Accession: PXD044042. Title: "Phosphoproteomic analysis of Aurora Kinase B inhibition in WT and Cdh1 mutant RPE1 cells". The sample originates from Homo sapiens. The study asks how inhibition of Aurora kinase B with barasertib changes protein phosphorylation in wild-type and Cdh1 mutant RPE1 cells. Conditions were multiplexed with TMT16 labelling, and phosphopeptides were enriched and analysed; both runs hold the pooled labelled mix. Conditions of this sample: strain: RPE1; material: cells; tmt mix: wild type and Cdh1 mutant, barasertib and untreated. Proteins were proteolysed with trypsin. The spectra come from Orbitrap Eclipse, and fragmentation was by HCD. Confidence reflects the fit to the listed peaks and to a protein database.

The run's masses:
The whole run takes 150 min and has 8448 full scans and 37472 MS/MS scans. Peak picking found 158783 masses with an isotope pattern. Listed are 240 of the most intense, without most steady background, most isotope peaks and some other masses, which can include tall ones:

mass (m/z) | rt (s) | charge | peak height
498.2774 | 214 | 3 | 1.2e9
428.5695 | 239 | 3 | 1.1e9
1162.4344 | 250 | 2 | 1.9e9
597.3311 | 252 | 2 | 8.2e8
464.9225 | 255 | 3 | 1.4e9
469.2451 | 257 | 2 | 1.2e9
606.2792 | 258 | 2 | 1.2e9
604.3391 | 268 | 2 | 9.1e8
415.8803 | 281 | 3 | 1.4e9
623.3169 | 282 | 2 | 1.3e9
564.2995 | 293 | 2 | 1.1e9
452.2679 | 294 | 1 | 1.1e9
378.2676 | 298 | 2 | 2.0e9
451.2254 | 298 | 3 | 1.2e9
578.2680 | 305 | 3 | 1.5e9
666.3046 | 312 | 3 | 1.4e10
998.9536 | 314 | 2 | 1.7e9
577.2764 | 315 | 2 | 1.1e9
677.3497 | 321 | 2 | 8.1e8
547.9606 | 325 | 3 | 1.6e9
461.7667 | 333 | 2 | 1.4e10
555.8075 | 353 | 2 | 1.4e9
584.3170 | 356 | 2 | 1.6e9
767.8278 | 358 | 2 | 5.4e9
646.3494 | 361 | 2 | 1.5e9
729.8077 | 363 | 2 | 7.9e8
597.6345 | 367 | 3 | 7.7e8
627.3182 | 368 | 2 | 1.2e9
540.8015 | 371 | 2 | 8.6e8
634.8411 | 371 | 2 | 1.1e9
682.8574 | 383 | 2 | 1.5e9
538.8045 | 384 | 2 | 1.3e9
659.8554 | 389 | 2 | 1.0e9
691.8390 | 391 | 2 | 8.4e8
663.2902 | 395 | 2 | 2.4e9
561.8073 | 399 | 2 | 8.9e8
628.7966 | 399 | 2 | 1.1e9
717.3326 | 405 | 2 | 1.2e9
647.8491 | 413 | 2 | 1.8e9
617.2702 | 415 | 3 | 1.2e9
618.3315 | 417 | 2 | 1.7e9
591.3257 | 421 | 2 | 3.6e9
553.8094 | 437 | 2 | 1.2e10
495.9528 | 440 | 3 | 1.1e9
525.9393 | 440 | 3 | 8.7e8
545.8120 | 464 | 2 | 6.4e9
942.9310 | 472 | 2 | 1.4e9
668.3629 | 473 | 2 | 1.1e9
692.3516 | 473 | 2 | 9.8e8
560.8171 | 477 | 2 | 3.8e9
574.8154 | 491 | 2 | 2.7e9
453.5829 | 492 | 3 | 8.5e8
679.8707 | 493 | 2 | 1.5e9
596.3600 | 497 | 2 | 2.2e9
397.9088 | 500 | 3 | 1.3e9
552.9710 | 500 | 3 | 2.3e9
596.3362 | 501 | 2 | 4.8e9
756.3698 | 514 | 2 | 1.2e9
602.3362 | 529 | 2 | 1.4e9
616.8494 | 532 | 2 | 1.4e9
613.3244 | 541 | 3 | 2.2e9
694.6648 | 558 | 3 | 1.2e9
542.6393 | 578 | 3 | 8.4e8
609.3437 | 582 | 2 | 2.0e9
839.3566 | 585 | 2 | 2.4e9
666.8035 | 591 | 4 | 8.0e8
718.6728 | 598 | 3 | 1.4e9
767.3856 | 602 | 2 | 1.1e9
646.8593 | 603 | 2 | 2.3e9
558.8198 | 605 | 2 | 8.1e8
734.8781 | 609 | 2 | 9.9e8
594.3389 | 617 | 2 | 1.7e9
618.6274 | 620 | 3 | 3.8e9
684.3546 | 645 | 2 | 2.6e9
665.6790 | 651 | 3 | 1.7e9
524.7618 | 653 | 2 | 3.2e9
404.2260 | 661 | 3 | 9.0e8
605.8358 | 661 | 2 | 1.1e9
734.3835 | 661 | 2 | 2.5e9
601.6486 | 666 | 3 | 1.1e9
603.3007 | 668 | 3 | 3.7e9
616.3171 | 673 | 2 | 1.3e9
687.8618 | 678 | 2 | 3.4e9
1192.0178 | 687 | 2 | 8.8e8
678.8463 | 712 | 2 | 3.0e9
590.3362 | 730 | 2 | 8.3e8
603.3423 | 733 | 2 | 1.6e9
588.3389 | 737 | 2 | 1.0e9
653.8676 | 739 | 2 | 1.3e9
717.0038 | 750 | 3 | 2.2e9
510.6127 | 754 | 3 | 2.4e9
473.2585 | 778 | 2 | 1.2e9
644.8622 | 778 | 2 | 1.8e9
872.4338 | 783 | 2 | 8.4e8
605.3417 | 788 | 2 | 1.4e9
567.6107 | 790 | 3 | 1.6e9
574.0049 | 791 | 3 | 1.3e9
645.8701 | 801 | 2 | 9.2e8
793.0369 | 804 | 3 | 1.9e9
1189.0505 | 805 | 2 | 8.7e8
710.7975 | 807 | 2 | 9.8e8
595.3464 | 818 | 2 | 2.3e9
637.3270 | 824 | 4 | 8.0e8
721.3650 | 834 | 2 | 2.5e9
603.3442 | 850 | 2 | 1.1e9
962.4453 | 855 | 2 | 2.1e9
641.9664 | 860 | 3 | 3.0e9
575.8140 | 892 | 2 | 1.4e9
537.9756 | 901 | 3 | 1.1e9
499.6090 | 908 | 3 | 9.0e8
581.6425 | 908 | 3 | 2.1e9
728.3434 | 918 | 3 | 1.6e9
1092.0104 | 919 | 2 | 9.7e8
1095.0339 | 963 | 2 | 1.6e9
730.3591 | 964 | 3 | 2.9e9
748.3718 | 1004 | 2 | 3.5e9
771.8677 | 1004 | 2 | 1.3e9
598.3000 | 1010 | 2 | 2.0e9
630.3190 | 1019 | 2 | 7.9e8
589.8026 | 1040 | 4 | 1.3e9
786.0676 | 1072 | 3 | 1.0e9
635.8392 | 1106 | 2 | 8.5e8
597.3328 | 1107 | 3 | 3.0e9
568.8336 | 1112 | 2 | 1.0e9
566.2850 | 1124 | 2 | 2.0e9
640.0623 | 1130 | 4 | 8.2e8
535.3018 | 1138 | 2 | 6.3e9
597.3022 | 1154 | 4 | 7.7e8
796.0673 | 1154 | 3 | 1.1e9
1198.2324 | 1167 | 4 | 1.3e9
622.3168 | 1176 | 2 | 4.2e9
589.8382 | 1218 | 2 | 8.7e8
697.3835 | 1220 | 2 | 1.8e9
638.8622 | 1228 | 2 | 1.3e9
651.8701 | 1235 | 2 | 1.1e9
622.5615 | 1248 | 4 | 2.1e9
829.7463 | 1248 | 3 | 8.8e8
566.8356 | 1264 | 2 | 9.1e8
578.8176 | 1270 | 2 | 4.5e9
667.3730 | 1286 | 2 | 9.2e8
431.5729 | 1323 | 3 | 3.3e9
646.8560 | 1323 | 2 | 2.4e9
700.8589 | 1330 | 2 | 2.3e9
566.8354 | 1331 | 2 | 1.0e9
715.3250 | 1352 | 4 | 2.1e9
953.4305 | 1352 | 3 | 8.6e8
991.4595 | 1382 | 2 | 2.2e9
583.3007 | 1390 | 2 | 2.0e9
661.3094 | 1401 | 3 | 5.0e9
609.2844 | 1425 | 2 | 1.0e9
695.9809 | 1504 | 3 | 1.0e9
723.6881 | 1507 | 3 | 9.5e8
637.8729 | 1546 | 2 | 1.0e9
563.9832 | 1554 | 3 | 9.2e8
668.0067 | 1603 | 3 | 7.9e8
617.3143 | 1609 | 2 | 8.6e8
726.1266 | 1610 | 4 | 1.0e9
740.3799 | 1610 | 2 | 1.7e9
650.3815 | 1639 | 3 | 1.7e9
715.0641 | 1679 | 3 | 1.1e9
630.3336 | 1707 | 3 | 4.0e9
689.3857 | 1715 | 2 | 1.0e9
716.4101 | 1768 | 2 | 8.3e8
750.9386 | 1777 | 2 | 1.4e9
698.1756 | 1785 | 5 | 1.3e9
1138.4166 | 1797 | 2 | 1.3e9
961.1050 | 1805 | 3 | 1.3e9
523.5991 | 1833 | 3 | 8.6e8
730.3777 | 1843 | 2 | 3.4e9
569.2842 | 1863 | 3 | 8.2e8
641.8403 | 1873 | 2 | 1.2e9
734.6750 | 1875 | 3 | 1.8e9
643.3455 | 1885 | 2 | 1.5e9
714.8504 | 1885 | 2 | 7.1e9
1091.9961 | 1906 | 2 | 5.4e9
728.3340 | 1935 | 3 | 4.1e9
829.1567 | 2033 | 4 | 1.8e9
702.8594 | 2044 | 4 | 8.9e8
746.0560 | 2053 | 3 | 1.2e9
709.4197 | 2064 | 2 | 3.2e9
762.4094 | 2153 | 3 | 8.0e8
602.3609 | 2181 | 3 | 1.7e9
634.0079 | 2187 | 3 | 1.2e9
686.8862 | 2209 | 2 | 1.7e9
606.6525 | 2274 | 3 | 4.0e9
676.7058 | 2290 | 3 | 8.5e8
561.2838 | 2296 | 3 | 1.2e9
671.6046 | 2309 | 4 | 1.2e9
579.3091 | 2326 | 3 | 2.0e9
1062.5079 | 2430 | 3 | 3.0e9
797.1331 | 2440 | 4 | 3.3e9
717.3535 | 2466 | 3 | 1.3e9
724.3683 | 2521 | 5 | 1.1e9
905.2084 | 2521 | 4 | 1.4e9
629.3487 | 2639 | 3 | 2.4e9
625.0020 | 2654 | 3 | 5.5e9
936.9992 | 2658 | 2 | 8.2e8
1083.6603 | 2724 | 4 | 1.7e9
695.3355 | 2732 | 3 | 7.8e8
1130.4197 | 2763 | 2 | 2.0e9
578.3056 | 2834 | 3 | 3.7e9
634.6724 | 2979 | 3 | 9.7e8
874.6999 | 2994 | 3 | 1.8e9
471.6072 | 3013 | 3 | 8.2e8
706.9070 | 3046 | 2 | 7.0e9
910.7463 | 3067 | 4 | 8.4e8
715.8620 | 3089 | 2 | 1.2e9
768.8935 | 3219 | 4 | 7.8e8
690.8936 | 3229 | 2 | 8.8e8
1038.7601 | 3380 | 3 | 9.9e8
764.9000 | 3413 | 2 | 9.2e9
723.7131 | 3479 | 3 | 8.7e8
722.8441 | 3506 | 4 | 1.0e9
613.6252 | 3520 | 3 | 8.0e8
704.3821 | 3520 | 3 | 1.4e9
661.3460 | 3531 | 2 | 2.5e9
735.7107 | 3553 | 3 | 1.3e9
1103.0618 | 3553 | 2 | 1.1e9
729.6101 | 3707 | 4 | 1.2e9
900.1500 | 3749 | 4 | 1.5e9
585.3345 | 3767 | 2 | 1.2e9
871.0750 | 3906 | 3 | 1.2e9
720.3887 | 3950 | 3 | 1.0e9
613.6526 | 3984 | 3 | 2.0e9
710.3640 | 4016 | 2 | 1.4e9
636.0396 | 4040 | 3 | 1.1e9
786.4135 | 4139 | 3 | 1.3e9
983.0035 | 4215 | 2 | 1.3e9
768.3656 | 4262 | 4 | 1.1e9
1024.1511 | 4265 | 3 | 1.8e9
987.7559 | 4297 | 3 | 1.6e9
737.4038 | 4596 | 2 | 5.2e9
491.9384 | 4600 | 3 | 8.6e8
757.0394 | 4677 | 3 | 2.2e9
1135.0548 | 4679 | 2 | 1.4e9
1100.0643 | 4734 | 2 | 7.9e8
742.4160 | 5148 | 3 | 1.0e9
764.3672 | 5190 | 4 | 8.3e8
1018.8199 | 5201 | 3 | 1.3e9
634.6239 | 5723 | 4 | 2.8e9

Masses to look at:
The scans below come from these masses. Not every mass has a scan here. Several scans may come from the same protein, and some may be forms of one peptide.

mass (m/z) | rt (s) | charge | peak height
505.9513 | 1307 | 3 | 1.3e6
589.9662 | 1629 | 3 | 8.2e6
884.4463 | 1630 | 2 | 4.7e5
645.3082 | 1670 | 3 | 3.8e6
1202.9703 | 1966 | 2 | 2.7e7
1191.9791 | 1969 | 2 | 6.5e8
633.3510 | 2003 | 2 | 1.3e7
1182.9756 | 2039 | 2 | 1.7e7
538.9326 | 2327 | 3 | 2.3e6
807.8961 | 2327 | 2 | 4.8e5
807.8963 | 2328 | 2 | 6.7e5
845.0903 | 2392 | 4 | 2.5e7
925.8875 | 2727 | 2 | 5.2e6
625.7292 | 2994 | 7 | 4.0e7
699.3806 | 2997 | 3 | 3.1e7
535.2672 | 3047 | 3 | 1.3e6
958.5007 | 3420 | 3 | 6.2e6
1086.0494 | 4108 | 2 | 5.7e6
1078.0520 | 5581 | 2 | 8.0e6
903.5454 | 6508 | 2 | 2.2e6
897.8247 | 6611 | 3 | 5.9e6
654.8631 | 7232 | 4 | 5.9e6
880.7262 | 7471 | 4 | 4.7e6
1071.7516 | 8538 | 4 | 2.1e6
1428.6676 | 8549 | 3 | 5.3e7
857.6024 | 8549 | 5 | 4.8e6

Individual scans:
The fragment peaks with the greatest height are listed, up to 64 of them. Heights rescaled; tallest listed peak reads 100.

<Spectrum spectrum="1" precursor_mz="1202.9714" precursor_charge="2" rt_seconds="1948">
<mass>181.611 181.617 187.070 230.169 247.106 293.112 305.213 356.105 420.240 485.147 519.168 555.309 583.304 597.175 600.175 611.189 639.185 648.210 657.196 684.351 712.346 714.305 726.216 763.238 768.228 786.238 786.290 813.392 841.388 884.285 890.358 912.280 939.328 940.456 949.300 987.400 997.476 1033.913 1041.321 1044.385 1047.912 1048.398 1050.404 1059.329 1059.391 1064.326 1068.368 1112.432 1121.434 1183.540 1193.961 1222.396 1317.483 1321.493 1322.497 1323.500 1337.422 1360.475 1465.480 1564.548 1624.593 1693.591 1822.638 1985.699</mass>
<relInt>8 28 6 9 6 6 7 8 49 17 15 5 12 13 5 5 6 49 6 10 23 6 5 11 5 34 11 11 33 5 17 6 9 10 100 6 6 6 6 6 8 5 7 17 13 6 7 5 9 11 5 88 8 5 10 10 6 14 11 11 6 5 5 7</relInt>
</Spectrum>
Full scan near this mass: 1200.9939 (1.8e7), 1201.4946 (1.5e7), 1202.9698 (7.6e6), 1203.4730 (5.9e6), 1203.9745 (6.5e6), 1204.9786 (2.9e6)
ID: [TMTpro]-DYEEVGADSADGEDEGEEY and a sodium ion in place of a proton (+21.982 Da), position not fixed by the fragments, 0.90
Identified fragments:
mz,ion
519.168,y4
648.210,y5
763.238,y6
949.300,y8
1064.326,y9
1222.396,y11
1337.422,y12
1465.480,y14
1564.548,y15
1693.591,y16
1822.638,y17
1985.699,y18
420.240,b1
583.304,b2
712.346,b3
841.388,b4
940.456,b5
997.476,b6
1183.540,b8
293.112,y2-18
555.309,a2
684.351,a3
813.392,a4
1193.961,prec-18^2
187.070,int AD
305.213,tag ion

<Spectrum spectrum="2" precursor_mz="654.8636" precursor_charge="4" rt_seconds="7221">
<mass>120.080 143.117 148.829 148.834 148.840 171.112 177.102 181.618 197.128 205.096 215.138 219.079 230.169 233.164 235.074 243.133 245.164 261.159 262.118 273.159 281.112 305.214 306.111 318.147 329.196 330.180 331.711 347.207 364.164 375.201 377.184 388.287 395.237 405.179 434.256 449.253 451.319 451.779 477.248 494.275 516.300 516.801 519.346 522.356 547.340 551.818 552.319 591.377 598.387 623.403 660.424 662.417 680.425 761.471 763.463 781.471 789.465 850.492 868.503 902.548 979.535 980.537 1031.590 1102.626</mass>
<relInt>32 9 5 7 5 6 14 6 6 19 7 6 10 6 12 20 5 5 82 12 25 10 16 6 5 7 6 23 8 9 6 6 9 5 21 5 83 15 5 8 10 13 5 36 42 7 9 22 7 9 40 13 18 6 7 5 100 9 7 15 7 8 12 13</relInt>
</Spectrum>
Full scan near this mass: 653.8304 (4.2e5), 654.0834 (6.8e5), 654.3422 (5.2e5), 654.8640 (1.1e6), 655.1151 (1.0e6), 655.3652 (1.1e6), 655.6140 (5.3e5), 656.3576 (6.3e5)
ID: [TMTpro]-ELLELEALSM[Oxidation]AVESTGTAK[TMTpro], 0.99
Identified fragments:
mz,ion
451.319,y1
522.356,y2
623.403,y3
680.425,y4
781.471,y5
868.503,y6
434.256,b1
547.340,b2
660.424,b3
789.465,b4
902.548,b5
1031.590,b6
1102.626,b7
662.417,y4-18
331.711,y4-18^2
763.463,y5-18
850.492,y6-18
979.535,y7-18
519.346,a2
761.471,a4
143.117,int AV-28
171.112,int AV
215.138,int LE-28
219.079,int M[Oxidation]A
235.074,int SM[Oxidation]
243.133,int LE
306.111,int SM[Oxidation]A
318.147,int M[Oxidation]AV
405.179,int SM[Oxidation]AV
305.214,tag ion
980.537,y7-18 13C

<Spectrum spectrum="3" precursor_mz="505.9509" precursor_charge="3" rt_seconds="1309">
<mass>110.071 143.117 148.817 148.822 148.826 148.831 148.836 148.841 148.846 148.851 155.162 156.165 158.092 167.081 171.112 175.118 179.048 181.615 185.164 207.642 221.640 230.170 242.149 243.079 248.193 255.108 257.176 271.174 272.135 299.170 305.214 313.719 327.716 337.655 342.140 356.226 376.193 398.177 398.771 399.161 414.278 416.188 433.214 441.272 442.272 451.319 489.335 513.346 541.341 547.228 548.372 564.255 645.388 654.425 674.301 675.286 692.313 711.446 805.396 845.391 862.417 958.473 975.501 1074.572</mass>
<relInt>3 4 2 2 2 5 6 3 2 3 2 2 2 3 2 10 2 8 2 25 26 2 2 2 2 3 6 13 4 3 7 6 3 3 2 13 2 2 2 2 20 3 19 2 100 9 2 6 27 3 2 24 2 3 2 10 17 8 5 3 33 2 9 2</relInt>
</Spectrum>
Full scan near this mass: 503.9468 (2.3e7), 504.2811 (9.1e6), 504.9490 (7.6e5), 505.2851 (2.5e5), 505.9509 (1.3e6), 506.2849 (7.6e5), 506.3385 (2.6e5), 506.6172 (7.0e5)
ID: [TMTpro]-HVIGLQMGSNR, 0.99
Identified fragments:
mz,ion
175.118,y1
376.193,y3
433.214,y4
564.255,y5
692.313,y6
805.396,y7
862.417,y8
975.501,y9
1074.572,y10
442.272,b1
221.640,b1^2
541.341,b2
271.174,b2^2
654.425,b3
327.716,b3^2
711.446,b4
356.226,b4^2
158.092,y1-17
272.135,y2-17
416.188,y4-17
547.228,y5-17
674.301,y6-18
675.286,y6-17
337.655,y6-18^2
845.391,y8-17
958.473,y9-17
414.278,a1
513.346,a2
143.117,int IG-28
171.112,int IG
242.149,int LQ
299.170,int GLQ
110.071,Imm-H
305.214,tag ion

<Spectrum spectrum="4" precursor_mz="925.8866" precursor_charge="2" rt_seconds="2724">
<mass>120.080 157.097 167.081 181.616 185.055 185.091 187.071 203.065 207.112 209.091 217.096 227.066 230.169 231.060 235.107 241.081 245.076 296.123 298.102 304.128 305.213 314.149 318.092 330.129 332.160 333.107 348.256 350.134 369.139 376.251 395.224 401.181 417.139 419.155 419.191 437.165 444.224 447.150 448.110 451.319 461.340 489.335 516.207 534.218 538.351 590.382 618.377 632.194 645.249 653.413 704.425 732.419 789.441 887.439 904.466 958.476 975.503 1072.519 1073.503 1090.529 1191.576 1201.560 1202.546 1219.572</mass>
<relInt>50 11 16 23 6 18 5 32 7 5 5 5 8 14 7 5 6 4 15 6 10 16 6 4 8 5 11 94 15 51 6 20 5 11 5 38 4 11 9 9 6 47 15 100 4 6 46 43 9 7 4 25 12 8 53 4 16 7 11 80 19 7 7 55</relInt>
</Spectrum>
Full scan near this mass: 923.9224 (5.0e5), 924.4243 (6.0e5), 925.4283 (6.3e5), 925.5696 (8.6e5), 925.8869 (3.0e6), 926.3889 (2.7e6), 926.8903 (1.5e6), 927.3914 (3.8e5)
ID: [TMTpro]-ALENGDADEPSFS[Phospho]D, 0.95
Identified fragments:
mz,ion
448.110,y3
632.194,y5
376.251,b1
489.335,b2
618.377,b3
732.419,b4
789.441,b5
904.466,b6
975.503,b7
1090.529,b8
1219.572,b9
203.065,y2-98
350.134,y3-98
437.165,y4-98
534.218,y5-98
887.439,b6-17
958.476,b7-17
1072.519,b8-18
1073.503,b8-17
1201.560,b9-18
1202.546,b9-17
348.256,a1
461.340,a2
590.382,a3
704.425,a4
1191.576,a9
157.097,int PS-28
167.081,int PS-18
185.091,int PS
187.071,int DA
207.112,int SF-28
217.096,int SF-18
227.066,int DE-18
235.107,int SF
245.076,int DE
314.149,int PSF-18
332.160,int PSF
120.080,Imm-F
305.213,tag ion

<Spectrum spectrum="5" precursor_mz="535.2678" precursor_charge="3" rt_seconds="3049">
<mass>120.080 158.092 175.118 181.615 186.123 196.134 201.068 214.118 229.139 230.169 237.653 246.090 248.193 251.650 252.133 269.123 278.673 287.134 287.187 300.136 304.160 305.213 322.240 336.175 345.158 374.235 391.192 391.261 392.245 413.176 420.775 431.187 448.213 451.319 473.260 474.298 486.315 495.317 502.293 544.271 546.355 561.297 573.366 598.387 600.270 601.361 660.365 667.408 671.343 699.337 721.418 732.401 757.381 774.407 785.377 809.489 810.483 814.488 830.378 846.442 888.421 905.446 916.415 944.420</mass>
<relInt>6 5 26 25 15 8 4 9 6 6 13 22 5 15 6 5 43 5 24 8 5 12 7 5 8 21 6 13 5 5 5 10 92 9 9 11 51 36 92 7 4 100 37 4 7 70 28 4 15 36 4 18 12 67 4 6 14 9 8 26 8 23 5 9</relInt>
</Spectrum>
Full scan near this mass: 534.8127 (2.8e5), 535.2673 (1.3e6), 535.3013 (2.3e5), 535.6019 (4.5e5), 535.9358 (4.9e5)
ID: [TMTpro]-S[Phospho]QVMNVIGSER, 0.99
Identified fragments:
mz,ion
175.118,y1
304.160,y2
391.192,y3
448.213,y4
561.297,y5
660.365,y6
774.407,y7
905.446,y8
600.270,b2
699.337,b3
830.378,b4
944.420,b5
158.092,y1-17
287.134,y2-17
431.187,y4-17
544.271,y5-17
757.381,y7-17
888.421,y8-17
502.293,b2-98
601.361,b3-98
732.401,b4-98
846.442,b5-98
671.343,a3
186.123,int NV-28
214.118,int NV
246.090,int MN
345.158,int VMN
305.213,tag ion

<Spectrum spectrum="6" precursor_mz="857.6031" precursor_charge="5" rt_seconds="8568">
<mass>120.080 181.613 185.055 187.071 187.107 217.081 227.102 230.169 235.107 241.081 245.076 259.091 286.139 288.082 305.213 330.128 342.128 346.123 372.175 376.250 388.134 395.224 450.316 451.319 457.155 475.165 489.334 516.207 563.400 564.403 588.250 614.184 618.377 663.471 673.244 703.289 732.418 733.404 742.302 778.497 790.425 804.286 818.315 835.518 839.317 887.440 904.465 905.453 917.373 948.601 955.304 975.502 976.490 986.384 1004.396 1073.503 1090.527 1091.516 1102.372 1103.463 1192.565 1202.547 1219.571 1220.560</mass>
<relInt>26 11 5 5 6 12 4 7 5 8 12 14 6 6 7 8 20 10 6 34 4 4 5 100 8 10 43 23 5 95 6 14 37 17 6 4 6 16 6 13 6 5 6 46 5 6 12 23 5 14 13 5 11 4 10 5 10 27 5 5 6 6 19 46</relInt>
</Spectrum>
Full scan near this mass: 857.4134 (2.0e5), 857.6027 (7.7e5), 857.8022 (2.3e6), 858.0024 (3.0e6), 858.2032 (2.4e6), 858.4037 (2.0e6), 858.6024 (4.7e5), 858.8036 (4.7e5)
ID: [TMTpro]-ALENGDADEPS[Phospho]FSDPEDFVDDVSEEELLGDVLK[TMTpro], 0.45; alternatively [TMTpro]-ALENGDADEPSFS[Phospho]DPEDFVDDVSEEELLGDVLK[TMTpro], 0.25; alternatively [TMTpro]-ALENGDADEPSFSDPEDFVDDVS[Phospho]EEELLGDVLK[TMTpro], 0.20
The fragments leave the site open.
Identified fragments (best match):
mz,ion
451.319,y1
564.403,y2
663.471,y3
778.497,y4
835.518,y5
948.601,y6
376.250,b1
489.334,b2
618.377,b3
732.418,b4
904.465,b6
975.502,b7
1090.527,b8
1219.571,b9
887.440,b6-17
1073.503,b8-17
1202.547,b9-17
187.071,int DA
187.107,int VS
217.081,int SE
227.102,int EP
235.107,int FS
241.081,int EE-18
245.076,int DE
259.091,int EE
286.139,int LGD
330.128,int VDD
342.128,int DEP
346.123,int SEE
372.175,int EEL
388.134,int EEE
457.155,int DPED
475.165,int SEEE
614.184,int PS[Phospho]FSD
703.289,int PEDFVD
120.080,Imm-F
305.213,tag ion

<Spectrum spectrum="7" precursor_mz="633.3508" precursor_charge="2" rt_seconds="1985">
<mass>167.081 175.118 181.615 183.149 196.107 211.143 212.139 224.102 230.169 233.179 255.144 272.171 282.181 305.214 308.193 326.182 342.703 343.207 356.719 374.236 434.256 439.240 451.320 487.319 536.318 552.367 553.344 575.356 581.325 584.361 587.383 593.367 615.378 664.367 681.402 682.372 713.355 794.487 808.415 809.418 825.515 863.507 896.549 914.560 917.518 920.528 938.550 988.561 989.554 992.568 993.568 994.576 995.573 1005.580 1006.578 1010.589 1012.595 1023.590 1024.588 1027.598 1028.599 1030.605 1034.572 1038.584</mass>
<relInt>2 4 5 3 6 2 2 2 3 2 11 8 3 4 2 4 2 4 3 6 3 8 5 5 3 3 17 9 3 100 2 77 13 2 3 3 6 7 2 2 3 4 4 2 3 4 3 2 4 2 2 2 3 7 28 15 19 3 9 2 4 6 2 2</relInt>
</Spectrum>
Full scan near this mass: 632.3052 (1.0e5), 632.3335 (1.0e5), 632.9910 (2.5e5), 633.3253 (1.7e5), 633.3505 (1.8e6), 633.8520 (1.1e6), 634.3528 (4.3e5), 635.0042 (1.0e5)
ID: [TMTpro]-S[Phospho]LQPLAPR, 0.99
Identified fragments:
mz,ion
175.118,y1
272.171,y2
343.207,y3
553.344,y5
681.402,y6
794.487,y7
713.355,b3
255.144,y2-17
326.182,y3-17
536.318,y5-17
487.319,b2-98
615.378,b3-98
825.515,b5-98
896.549,b6-98
584.361,prec-98^2
183.149,int PL-28
211.143,int PL
282.181,int PLA
305.214,tag ion

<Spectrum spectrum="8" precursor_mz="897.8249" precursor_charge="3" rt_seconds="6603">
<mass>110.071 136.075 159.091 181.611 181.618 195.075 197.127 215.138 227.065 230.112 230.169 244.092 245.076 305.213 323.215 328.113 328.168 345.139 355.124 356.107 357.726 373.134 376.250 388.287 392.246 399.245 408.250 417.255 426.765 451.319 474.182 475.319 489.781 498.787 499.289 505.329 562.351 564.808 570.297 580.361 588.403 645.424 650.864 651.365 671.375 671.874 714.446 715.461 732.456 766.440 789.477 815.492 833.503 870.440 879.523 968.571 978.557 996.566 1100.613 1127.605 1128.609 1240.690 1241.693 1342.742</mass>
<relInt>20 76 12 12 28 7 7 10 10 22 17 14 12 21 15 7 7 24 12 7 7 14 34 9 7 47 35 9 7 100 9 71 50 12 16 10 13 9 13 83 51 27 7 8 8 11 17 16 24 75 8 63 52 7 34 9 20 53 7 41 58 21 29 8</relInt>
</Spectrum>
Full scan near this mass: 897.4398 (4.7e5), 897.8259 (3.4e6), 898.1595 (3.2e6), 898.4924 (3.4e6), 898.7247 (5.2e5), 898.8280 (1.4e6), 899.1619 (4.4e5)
ID: [TMTpro]-AVIGSTYMLTQDEVLWEK[TMTpro], 0.99
Identified fragments:
mz,ion
451.319,y1
580.361,y2
766.440,y3
879.523,y4
376.250,b1
475.319,b2
588.403,b3
645.424,b4
732.456,b5
833.503,b6
996.566,b7
1127.605,b8
1240.690,b9
562.351,y2-18
714.446,b5-18
815.492,b6-18
978.557,b7-18
968.571,a7
197.127,int LT-18
215.138,int LT
227.065,int DE-18
230.112,int TQ
244.092,int QD
245.076,int DE
345.139,int TQD
355.124,int QDE-18
373.134,int QDE
474.182,int TQDE
136.075,Imm-Y
159.091,Imm-W
305.213,tag ion
1241.693,b9 13C

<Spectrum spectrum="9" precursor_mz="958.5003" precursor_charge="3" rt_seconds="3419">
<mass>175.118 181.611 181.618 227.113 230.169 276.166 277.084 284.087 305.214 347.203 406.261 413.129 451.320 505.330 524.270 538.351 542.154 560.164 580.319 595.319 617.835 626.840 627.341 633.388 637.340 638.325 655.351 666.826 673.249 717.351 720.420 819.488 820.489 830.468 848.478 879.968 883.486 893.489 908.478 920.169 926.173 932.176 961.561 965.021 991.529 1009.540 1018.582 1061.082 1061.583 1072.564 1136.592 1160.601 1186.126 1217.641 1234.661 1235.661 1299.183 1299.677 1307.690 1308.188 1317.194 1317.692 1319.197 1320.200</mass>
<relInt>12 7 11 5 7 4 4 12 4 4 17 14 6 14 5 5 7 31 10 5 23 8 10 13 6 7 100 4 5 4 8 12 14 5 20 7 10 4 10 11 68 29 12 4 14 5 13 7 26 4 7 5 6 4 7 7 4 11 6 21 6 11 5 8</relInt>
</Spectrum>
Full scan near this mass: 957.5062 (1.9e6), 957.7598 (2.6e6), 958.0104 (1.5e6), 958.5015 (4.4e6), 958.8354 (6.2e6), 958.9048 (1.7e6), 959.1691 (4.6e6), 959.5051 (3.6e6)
ID: [TMTpro]-TVQSQIGPPLTDSRPLGS[Phospho]PPNATR, 0.85; alternatively [TMTpro]-TVQSQIGPPLTDS[Phospho]RPLGSPPNATR, 0.10
The fragments leave the site open.
Identified fragments (best match):
mz,ion
175.118,y1
276.166,y2
347.203,y3
655.351,y6
666.826,y12^2
406.261,b1
505.330,b2
633.388,b3
720.420,b4
848.478,b5
961.561,b6
1018.582,b7
637.340,y6-18
638.325,y6-17
991.529,y10-98
1234.661,y12-98
617.835,y12-98^2
830.468,b5-18
1061.082,b18-98^2
820.489,a5
524.270,int PPLTD
305.214,tag ion
1235.661,y12-98 13C

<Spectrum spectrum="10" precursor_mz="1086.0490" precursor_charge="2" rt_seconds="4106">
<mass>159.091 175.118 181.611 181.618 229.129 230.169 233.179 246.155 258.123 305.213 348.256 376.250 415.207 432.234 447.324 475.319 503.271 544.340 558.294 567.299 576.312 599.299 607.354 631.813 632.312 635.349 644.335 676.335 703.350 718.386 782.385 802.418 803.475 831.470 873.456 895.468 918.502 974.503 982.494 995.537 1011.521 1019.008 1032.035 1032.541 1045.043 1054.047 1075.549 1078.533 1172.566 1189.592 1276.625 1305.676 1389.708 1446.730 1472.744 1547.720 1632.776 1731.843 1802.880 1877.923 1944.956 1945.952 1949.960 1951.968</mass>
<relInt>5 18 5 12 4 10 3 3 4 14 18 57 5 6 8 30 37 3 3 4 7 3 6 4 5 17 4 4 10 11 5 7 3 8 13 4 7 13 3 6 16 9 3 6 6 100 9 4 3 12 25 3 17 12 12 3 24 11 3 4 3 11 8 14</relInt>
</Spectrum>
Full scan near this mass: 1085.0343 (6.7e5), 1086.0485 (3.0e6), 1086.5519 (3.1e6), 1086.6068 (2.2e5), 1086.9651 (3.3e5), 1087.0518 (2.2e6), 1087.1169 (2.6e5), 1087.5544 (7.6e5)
ID: [TMTpro]-AVC[Carbamidomethyl]M[Oxidation]LSNTTAVAEAWAR, 0.99
Identified fragments:
mz,ion
175.118,y1
246.155,y2
432.234,y3
503.271,y4
632.312,y5
703.350,y6
802.418,y7
873.456,y8
974.503,y9
1075.549,y10
1189.592,y11
1276.625,y12
1389.708,y13
376.250,b1
475.319,b2
635.349,b3
782.385,b4
895.468,b5
982.494,b6
229.129,y2-17
415.207,y3-17
1172.566,y11-17
1472.744,y14-64
1632.776,y15-64
1731.843,y16-64
718.386,b4-64
831.470,b5-64
918.502,b6-64
1032.541,b7-64
1078.533,b7-18
1305.676,b10-64
348.256,a1
447.324,a2
607.354,a3
1054.047,prec-64^2
258.123,int AW
159.091,Imm-W
305.213,tag ion

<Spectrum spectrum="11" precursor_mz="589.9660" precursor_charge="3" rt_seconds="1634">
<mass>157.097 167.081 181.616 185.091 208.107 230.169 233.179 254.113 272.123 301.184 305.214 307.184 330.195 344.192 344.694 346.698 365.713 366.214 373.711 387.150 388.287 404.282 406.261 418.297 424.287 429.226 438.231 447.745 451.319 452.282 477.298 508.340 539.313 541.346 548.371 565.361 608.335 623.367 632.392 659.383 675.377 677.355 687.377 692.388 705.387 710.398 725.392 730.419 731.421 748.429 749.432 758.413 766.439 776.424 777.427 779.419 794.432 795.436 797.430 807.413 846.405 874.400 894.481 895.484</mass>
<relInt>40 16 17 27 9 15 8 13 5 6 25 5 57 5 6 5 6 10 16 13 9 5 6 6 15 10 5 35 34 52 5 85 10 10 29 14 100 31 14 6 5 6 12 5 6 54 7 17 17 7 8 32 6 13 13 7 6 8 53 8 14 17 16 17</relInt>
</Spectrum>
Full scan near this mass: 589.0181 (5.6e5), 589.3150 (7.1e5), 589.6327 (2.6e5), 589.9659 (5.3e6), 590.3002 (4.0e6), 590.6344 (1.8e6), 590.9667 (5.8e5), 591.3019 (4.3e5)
ID: [TMTpro]-FSS[Phospho]PAPSSDGK[TMTpro], 0.99
Identified fragments:
mz,ion
451.319,y1
508.340,y2
623.367,y3
710.398,y4
797.430,y5
894.481,y6
447.745,y6^2
452.282,b1
539.313,b2
874.400,b5
692.388,y4-18
346.698,y4-18^2
779.419,y5-18
608.335,b3-98
705.387,b4-98
776.424,b5-98
424.287,a1
846.405,a5
157.097,int PS-28
167.081,int PS-18
185.091,int PS
254.113,int PSS-18
272.123,int PSS
387.150,int PSSD
305.214,tag ion
895.484,y6 13C

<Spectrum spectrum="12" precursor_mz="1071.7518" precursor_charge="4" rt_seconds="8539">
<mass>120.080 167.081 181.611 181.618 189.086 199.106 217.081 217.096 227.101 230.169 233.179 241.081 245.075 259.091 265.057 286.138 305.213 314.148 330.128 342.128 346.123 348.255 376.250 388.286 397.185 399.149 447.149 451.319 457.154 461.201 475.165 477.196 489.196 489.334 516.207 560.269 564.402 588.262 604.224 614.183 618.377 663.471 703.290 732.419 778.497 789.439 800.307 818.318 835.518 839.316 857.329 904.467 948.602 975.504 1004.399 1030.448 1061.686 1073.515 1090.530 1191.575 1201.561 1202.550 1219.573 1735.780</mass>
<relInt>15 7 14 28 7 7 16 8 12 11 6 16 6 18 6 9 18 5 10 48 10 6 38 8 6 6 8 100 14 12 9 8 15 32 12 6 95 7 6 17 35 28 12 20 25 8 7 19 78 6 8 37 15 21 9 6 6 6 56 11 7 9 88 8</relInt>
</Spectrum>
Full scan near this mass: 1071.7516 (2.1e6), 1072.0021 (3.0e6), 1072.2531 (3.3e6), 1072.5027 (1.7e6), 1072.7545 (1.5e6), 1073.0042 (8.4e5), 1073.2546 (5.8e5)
ID: [TMTpro]-ALENGDADEPS[Phospho]FSDPEDFVDDVSEEELLGDVLK[TMTpro], 0.45; alternatively [TMTpro]-ALENGDADEPSFS[Phospho]DPEDFVDDVSEEELLGDVLK[TMTpro], 0.30; alternatively [TMTpro]-ALENGDADEPSFSDPEDFVDDVS[Phospho]EEELLGDVLK[TMTpro], 0.25
The fragments leave the site open.
Identified fragments (best match):
mz,ion
451.319,y1
564.402,y2
663.471,y3
778.497,y4
835.518,y5
948.602,y6
1061.686,y7
376.250,b1
489.334,b2
618.377,b3
732.419,b4
789.439,b5
904.467,b6
975.504,b7
1090.530,b8
1219.573,b9
1201.561,b9-18
1202.550,b9-17
348.255,a1
1191.575,a9
189.086,int SE-28
199.106,int EP-28
217.081,int SE
227.101,int EP
241.081,int EE-18
245.075,int DE
259.091,int EE
265.057,int PS[Phospho]
286.138,int LGD
330.128,int VDD
342.128,int DEP
346.123,int SEE
457.154,int DPED
475.165,int SEEE
477.196,int DFVD
489.196,int PEDF
588.262,int PEDFV
614.183,int PS[Phospho]FSD
703.290,int PEDFVD
120.080,Imm-F
305.213,tag ion

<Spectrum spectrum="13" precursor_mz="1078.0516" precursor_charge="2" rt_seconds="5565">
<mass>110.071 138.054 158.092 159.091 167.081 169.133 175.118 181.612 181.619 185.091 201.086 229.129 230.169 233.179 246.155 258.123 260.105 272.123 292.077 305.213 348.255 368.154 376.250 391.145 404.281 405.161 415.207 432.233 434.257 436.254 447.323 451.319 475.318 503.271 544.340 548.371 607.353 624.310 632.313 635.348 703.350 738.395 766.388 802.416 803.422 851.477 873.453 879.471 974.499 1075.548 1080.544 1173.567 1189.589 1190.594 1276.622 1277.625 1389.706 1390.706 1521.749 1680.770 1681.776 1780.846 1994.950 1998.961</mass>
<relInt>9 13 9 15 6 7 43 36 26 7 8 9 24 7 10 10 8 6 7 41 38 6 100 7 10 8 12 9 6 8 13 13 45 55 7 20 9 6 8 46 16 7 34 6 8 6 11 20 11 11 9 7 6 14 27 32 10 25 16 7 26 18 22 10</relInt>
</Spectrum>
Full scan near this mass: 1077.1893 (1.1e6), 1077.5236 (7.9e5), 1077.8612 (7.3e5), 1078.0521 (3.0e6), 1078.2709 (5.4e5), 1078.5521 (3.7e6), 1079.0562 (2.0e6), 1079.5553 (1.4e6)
Relative to scan 10, the neutral mass is about 15.99 Da lighter. Shared peaks include that scan's y6, y7, y8, y9, y10, y11, y12 and y13. Moved by the same mass: that scan's b4 to 766.388, b5 to 879.471.
ID: [TMTpro]-AVC[Carbamidomethyl]MLSNTTAVAEAWAR, 0.99
Identified fragments:
mz,ion
175.118,y1
246.155,y2
432.233,y3
503.271,y4
632.313,y5
703.350,y6
802.416,y7
873.453,y8
974.499,y9
1075.548,y10
1189.589,y11
1276.622,y12
1389.706,y13
1680.770,y15
376.250,b1
475.318,b2
635.348,b3
766.388,b4
879.471,b5
1080.544,b7
158.092,y1-17
229.129,y2-17
415.207,y3-17
348.255,a1
447.323,a2
607.353,a3
738.395,a4
851.477,a5
201.086,int AE
258.123,int AW
260.105,int VC[Carbamidomethyl]
272.123,int AEA
292.077,int C[Carbamidomethyl]M
391.145,int VC[Carbamidomethyl]M
405.161,int C[Carbamidomethyl]ML
159.091,Imm-W
305.213,tag ion
1277.625,y12 13C

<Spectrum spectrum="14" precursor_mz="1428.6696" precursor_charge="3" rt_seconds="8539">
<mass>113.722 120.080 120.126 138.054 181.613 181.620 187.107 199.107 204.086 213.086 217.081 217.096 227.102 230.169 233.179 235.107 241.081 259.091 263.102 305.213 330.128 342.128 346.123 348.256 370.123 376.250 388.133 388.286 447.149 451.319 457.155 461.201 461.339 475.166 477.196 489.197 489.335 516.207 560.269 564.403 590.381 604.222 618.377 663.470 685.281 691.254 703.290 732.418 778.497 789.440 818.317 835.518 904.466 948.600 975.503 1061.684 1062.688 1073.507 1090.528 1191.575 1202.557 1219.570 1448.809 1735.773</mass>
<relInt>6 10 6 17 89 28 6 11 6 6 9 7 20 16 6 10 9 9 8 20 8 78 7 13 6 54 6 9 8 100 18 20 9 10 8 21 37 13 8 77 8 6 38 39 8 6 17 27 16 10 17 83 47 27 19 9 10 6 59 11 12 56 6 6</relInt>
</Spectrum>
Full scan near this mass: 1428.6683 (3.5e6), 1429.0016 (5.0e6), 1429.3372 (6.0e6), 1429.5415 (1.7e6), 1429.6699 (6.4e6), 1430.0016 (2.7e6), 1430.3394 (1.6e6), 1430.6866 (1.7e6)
ID: [TMTpro]-ALENGDADEPSFSDPEDFVDDVS[Phospho]EEELLGDVLK[TMTpro], 0.35; alternatively [TMTpro]-ALENGDADEPS[Phospho]FSDPEDFVDDVSEEELLGDVLK[TMTpro], 0.35; alternatively [TMTpro]-ALENGDADEPSFS[Phospho]DPEDFVDDVSEEELLGDVLK[TMTpro], 0.25
The fragments leave the site open.
Identified fragments (best match):
mz,ion
451.319,y1
564.403,y2
663.470,y3
778.497,y4
835.518,y5
948.600,y6
1061.684,y7
1448.809,y10
376.250,b1
489.335,b2
618.377,b3
732.418,b4
789.440,b5
904.466,b6
975.503,b7
1090.528,b8
1219.570,b9
1073.507,b8-17
348.256,a1
461.339,a2
590.381,a3
1191.575,a9
199.107,int EP-28
213.086,int DP
217.096,int SF-18
227.102,int EP
235.107,int SF
241.081,int EE-18
259.091,int EE
263.102,int DF
330.128,int VDD
342.128,int DEP
370.123,int EEE-18
388.133,int EEE
457.155,int DPED
461.201,int EPSF
477.196,int DFVD
489.197,int PEDF
703.290,int PEDFVD
120.080,Imm-F
305.213,tag ion
1062.688,y7 13C

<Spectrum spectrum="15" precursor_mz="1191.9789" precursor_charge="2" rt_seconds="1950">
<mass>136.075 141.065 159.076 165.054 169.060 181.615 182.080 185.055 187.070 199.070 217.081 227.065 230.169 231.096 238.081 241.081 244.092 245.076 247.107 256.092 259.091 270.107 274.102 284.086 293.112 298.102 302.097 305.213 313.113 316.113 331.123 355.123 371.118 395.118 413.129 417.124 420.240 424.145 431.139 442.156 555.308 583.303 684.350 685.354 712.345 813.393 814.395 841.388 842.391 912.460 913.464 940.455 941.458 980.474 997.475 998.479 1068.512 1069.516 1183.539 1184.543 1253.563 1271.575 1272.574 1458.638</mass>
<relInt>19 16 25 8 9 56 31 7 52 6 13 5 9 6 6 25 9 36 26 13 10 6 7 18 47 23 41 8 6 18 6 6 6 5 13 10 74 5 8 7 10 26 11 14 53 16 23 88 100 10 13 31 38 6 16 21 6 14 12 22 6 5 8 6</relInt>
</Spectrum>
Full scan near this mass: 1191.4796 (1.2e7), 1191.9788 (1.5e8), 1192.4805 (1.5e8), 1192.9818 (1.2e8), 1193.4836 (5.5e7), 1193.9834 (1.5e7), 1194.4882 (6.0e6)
Against scan 1, this peptide measures about 21.98 Da lighter. Recurring here: scan 1's b1, b2, b3, b4, b5, b6 and b8.
ID: [TMTpro]-DYEEVGADSADGEDEGEEY, 0.99
Identified fragments:
mz,ion
182.080,y1
420.240,b1
583.303,b2
712.345,b3
841.388,b4
940.455,b5
997.475,b6
1068.512,b7
1183.539,b8
293.112,y2-18
555.308,a2
684.350,a3
813.393,a4
912.460,a5
244.092,int GAD
256.092,int ADS-18
274.102,int ADS
284.086,int DGE-18
298.102,int EGE-18
302.097,int DGE
316.113,int EGE
331.123,int GADS
417.124,int DGED
431.139,int GEDE
136.075,Imm-Y
305.213,tag ion

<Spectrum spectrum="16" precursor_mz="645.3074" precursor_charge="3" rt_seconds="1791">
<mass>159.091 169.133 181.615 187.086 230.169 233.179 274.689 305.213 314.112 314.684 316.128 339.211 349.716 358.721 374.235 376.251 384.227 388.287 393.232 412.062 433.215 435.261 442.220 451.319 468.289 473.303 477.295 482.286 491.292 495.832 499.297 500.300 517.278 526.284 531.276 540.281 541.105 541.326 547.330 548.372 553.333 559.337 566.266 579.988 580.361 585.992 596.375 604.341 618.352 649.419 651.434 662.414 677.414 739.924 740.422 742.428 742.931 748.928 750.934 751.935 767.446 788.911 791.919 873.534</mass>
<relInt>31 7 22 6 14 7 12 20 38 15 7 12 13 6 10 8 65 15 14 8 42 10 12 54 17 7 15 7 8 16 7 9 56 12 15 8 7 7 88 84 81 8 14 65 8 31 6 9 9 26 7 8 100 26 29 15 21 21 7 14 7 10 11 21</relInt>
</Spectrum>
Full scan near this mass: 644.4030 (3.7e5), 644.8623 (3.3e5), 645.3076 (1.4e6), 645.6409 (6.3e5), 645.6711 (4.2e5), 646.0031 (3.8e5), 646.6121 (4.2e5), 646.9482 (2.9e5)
ID: [TMTpro]-S[Phospho]VS[Phospho]RS[Phospho]PVPEK[TMTpro], 0.55
Identified fragments:
mz,ion
451.319,y1
580.361,y2
677.414,y3
339.211,y3^2
873.534,y5
473.303,b2-98
305.213,tag ion

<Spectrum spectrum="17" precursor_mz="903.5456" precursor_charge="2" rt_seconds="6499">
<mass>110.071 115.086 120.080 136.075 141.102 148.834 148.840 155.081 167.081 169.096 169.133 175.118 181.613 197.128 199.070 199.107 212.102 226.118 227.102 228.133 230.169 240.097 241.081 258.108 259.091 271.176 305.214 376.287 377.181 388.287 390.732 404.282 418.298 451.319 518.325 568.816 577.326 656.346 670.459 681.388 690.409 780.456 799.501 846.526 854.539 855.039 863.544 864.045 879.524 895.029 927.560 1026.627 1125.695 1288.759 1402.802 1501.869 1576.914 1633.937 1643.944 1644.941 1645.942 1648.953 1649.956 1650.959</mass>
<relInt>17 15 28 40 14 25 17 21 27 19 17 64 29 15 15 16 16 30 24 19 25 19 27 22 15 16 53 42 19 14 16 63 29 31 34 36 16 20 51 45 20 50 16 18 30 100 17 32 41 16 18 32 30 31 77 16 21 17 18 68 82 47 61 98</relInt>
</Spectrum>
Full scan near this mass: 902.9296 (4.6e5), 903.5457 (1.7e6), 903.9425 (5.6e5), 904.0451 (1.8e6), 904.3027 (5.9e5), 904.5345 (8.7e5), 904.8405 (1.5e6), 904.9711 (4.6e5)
ID: [TMTpro]-VNYVVQEAIVVIR, 0.99
Identified fragments:
mz,ion
175.118,y1
670.459,y6
799.501,y7
927.560,y8
1026.627,y9
1125.695,y10
1288.759,y11
1402.802,y12
404.282,b1
518.325,b2
681.388,b3
780.456,b4
879.524,b5
271.176,y2-17
376.287,a1
895.029,prec-17^2
377.181,int NYV
136.075,Imm-Y
305.214,tag ion

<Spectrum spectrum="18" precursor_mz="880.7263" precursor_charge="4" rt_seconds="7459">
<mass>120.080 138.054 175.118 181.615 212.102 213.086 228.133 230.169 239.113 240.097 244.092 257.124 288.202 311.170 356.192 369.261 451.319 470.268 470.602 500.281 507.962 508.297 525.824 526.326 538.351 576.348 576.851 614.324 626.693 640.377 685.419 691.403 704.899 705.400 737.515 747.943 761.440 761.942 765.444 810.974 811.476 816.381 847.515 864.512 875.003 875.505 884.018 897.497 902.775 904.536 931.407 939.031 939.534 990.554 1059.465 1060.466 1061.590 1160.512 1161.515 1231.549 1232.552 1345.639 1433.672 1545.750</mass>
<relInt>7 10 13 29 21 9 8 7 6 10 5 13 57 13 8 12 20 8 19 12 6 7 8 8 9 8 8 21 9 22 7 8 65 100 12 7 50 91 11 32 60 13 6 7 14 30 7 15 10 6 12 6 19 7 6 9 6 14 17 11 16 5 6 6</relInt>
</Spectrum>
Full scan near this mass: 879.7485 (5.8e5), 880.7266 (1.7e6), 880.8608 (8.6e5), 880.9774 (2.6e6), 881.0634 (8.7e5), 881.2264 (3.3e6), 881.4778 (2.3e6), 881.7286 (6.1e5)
ID: [TMTpro]-K[TMTpro]PSETQELVQQVLSLATQDSDNPDLR, 0.99
Identified fragments:
mz,ion
175.118,y1
288.202,y2
500.281,y4
614.324,y5
816.381,y7
931.407,y8
1059.465,y9
1160.512,y10
1231.549,y11
737.515,b1
369.261,b1^2
525.824,b4^2
576.348,b5^2
640.377,b6^2
704.899,b7^2
761.440,b8^2
810.974,b9^2
875.003,b10^2
939.031,b11^2
356.192,int VQQ
526.326,b4^2 13C
576.851,b5^2 13C
705.400,b7^2 13C
761.942,b8^2 13C
811.476,b9^2 13C
1161.515,y10 13C
1232.552,y11 13C

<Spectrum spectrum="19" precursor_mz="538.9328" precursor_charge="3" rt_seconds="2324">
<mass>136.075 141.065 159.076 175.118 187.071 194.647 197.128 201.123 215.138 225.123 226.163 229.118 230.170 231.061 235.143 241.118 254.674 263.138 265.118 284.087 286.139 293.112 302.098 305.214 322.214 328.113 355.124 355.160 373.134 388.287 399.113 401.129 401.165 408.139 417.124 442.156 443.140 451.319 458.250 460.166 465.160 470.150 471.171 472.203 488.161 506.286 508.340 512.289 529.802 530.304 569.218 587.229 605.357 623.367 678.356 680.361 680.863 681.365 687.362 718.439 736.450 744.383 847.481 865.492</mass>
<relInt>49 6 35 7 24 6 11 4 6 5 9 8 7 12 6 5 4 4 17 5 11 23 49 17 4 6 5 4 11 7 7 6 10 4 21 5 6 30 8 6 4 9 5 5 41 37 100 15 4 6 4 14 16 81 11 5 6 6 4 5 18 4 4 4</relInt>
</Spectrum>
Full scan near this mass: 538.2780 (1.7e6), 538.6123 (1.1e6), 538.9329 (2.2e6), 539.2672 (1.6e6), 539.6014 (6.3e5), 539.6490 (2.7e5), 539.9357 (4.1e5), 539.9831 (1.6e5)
ID: DADDAVYELDGK[TMTpro], 0.99
Identified fragments:
mz,ion
451.319,y1
226.163,y1^2
508.340,y2
254.674,y2^2
623.367,y3
736.450,y4
865.492,y5
187.071,b2
302.098,b3
417.124,b4
488.161,b5
587.229,b6
605.357,y3-18
718.439,y4-18
847.481,y5-18
284.087,b3-18
399.113,b4-18
470.150,b5-18
569.218,b6-18
159.076,a2
460.166,a5
201.123,int LD-28
229.118,int LD
231.061,int DD
235.143,int VY-28
263.138,int VY
265.118,int YE-28
286.139,int DAV
293.112,int YE
373.134,int ADDA
401.165,int DDAV
136.075,Imm-Y
305.214,tag ion

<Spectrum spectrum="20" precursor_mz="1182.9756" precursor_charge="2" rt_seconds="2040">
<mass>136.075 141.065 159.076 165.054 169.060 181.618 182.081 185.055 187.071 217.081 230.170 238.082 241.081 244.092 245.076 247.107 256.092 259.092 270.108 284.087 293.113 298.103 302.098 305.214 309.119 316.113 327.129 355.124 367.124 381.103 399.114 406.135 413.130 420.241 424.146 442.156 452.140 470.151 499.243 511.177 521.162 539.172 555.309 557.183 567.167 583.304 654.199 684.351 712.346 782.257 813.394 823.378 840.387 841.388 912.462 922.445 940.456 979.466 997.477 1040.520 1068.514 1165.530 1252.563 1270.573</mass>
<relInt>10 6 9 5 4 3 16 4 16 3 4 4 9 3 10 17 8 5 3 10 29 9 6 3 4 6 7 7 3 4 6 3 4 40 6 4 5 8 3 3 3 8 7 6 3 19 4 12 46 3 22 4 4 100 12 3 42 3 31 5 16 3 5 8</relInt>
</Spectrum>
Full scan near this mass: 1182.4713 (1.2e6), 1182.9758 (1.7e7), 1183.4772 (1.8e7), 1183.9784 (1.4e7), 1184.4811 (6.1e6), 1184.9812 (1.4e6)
ID: [TMTpro]-DYEEVGADSADGEDEGEE[Dehydrated]Y, 0.20; alternatively [TMTpro]-DYEEVGADS[Dehydrated]ADGEDEGEEY, 0.15; alternatively [TMTpro]-DYEEVGADSADGE[Dehydrated]DEGEEY, 0.10; alternatively [TMTpro]-DYEEVGADSADGEDE[Dehydrated]GEEY, 0.10
The fragments leave the site open.
Identified fragments (best match):
mz,ion
182.081,y1
293.113,y2
420.241,b1
583.304,b2
712.346,b3
841.388,b4
940.456,b5
997.477,b6
1068.514,b7
1270.573,b9
823.378,b4-18
922.445,b5-18
979.466,b6-18
1165.530,b8-18
1252.563,b9-18
555.309,a2
684.351,a3
813.394,a4
912.462,a5
1040.520,a7
141.065,int SA-18
159.076,int SA
187.071,int AD
217.081,int ED-28
241.081,int EE[Dehydrated]
244.092,int GAD
245.076,int ED
259.092,int EE
284.087,int DGE-18
298.103,int GEE[Dehydrated]
302.098,int DGE
316.113,int EGE
136.075,Imm-Y
305.214,tag ion

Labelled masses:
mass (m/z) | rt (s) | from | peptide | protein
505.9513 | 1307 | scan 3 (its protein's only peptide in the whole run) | [TMTpro]-HVIGLQMGSNR | TAGLN (rests on one peptide)
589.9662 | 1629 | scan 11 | [TMTpro]-FSS[Phospho]PAPSSDGK[TMTpro] | PHF12
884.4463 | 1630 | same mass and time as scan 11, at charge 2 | [TMTpro]-FSS[Phospho]PAPSSDGK[TMTpro] | PHF12
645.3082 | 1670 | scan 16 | [TMTpro]-S[Phospho]VS[Phospho]RS[Phospho]PVPEK[TMTpro] (uncertain) | SRSF5, if the peptide is right
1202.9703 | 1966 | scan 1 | [TMTpro]-DYEEVGADSADGEDEGEEY and a sodium ion in place of a proton (+21.982 Da), position not fixed by the fragments | TUBA1C
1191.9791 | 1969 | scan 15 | [TMTpro]-DYEEVGADSADGEDEGEEY | TUBA1C
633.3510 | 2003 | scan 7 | [TMTpro]-S[Phospho]LQPLAPR | MVP
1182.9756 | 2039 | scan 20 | [TMTpro]-DYEEVGADSADGEDEGEE[Dehydrated]Y (only a guess) | TUBA1C, if the peptide is right
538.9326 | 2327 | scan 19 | DADDAVYELDGK[TMTpro] | SRSF5
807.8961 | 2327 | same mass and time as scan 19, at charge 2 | DADDAVYELDGK[TMTpro] | SRSF5
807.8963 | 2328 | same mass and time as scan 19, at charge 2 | DADDAVYELDGK[TMTpro] | SRSF5
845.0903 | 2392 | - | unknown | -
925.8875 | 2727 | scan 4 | [TMTpro]-ALENGDADEPSFS[Phospho]D | EIF3B
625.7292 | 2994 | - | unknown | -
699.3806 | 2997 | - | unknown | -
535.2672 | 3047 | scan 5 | [TMTpro]-S[Phospho]QVMNVIGSER | DOCK1
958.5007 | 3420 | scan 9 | [TMTpro]-TVQSQIGPPLTDSRPLGS[Phospho]PPNATR (site uncertain) | PHF12
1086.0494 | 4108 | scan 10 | [TMTpro]-AVC[Carbamidomethyl]M[Oxidation]LSNTTAVAEAWAR | TUBA1C
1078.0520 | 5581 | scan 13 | [TMTpro]-AVC[Carbamidomethyl]MLSNTTAVAEAWAR | TUBA1C
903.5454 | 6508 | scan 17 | [TMTpro]-VNYVVQEAIVVIR | AP2B1
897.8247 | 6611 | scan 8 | [TMTpro]-AVIGSTYMLTQDEVLWEK[TMTpro] | MVP
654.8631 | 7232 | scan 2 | [TMTpro]-ELLELEALSM[Oxidation]AVESTGTAK[TMTpro] | MVP
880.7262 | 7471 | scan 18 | [TMTpro]-K[TMTpro]PSETQELVQQVLSLATQDSDNPDLR | AP2B1
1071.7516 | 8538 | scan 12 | [TMTpro]-ALENGDADEPS[Phospho]FSDPEDFVDDVSEEELLGDVLK[TMTpro] (site uncertain) | EIF3B
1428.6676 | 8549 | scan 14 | [TMTpro]-ALENGDADEPSFSDPEDFVDDVS[Phospho]EEELLGDVLK[TMTpro] (site uncertain) | EIF3B
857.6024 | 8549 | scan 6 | [TMTpro]-ALENGDADEPS[Phospho]FSDPEDFVDDVSEEELLGDVLK[TMTpro] (site uncertain) | EIF3B

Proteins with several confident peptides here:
- Scans 1, 10, 13 and 15: 2 peptides of Tubulin alpha-1C chain (TUBA1C, Q9BQE3). These scans cover residues 374-390 and 431-449 of its 449 residues. Scan 20 may belong here too.
- Scans 2, 7 and 8: 3 peptides of Major vault protein (MVP, Q14764). These scans cover residues 400-417, 445-452 and 705-723 of its 893 residues.
- Scans 4, 6, 12 and 14: 2 peptides of Eukaryotic translation initiation factor 3 subunit B (EIF3B, P55884). These scans cover residues 142-174 of its 814 residues.
- Scans 9 and 11: 2 peptides of PHD finger protein 12 (PHF12, Q96QT6). These scans cover residues 645-668 and 689-699 of its 1004 residues.
- Scans 17 and 18: 2 peptides of AP-2 complex subunit beta (AP2B1, P63010). These scans cover residues 403-415 and 495-520 of its 937 residues.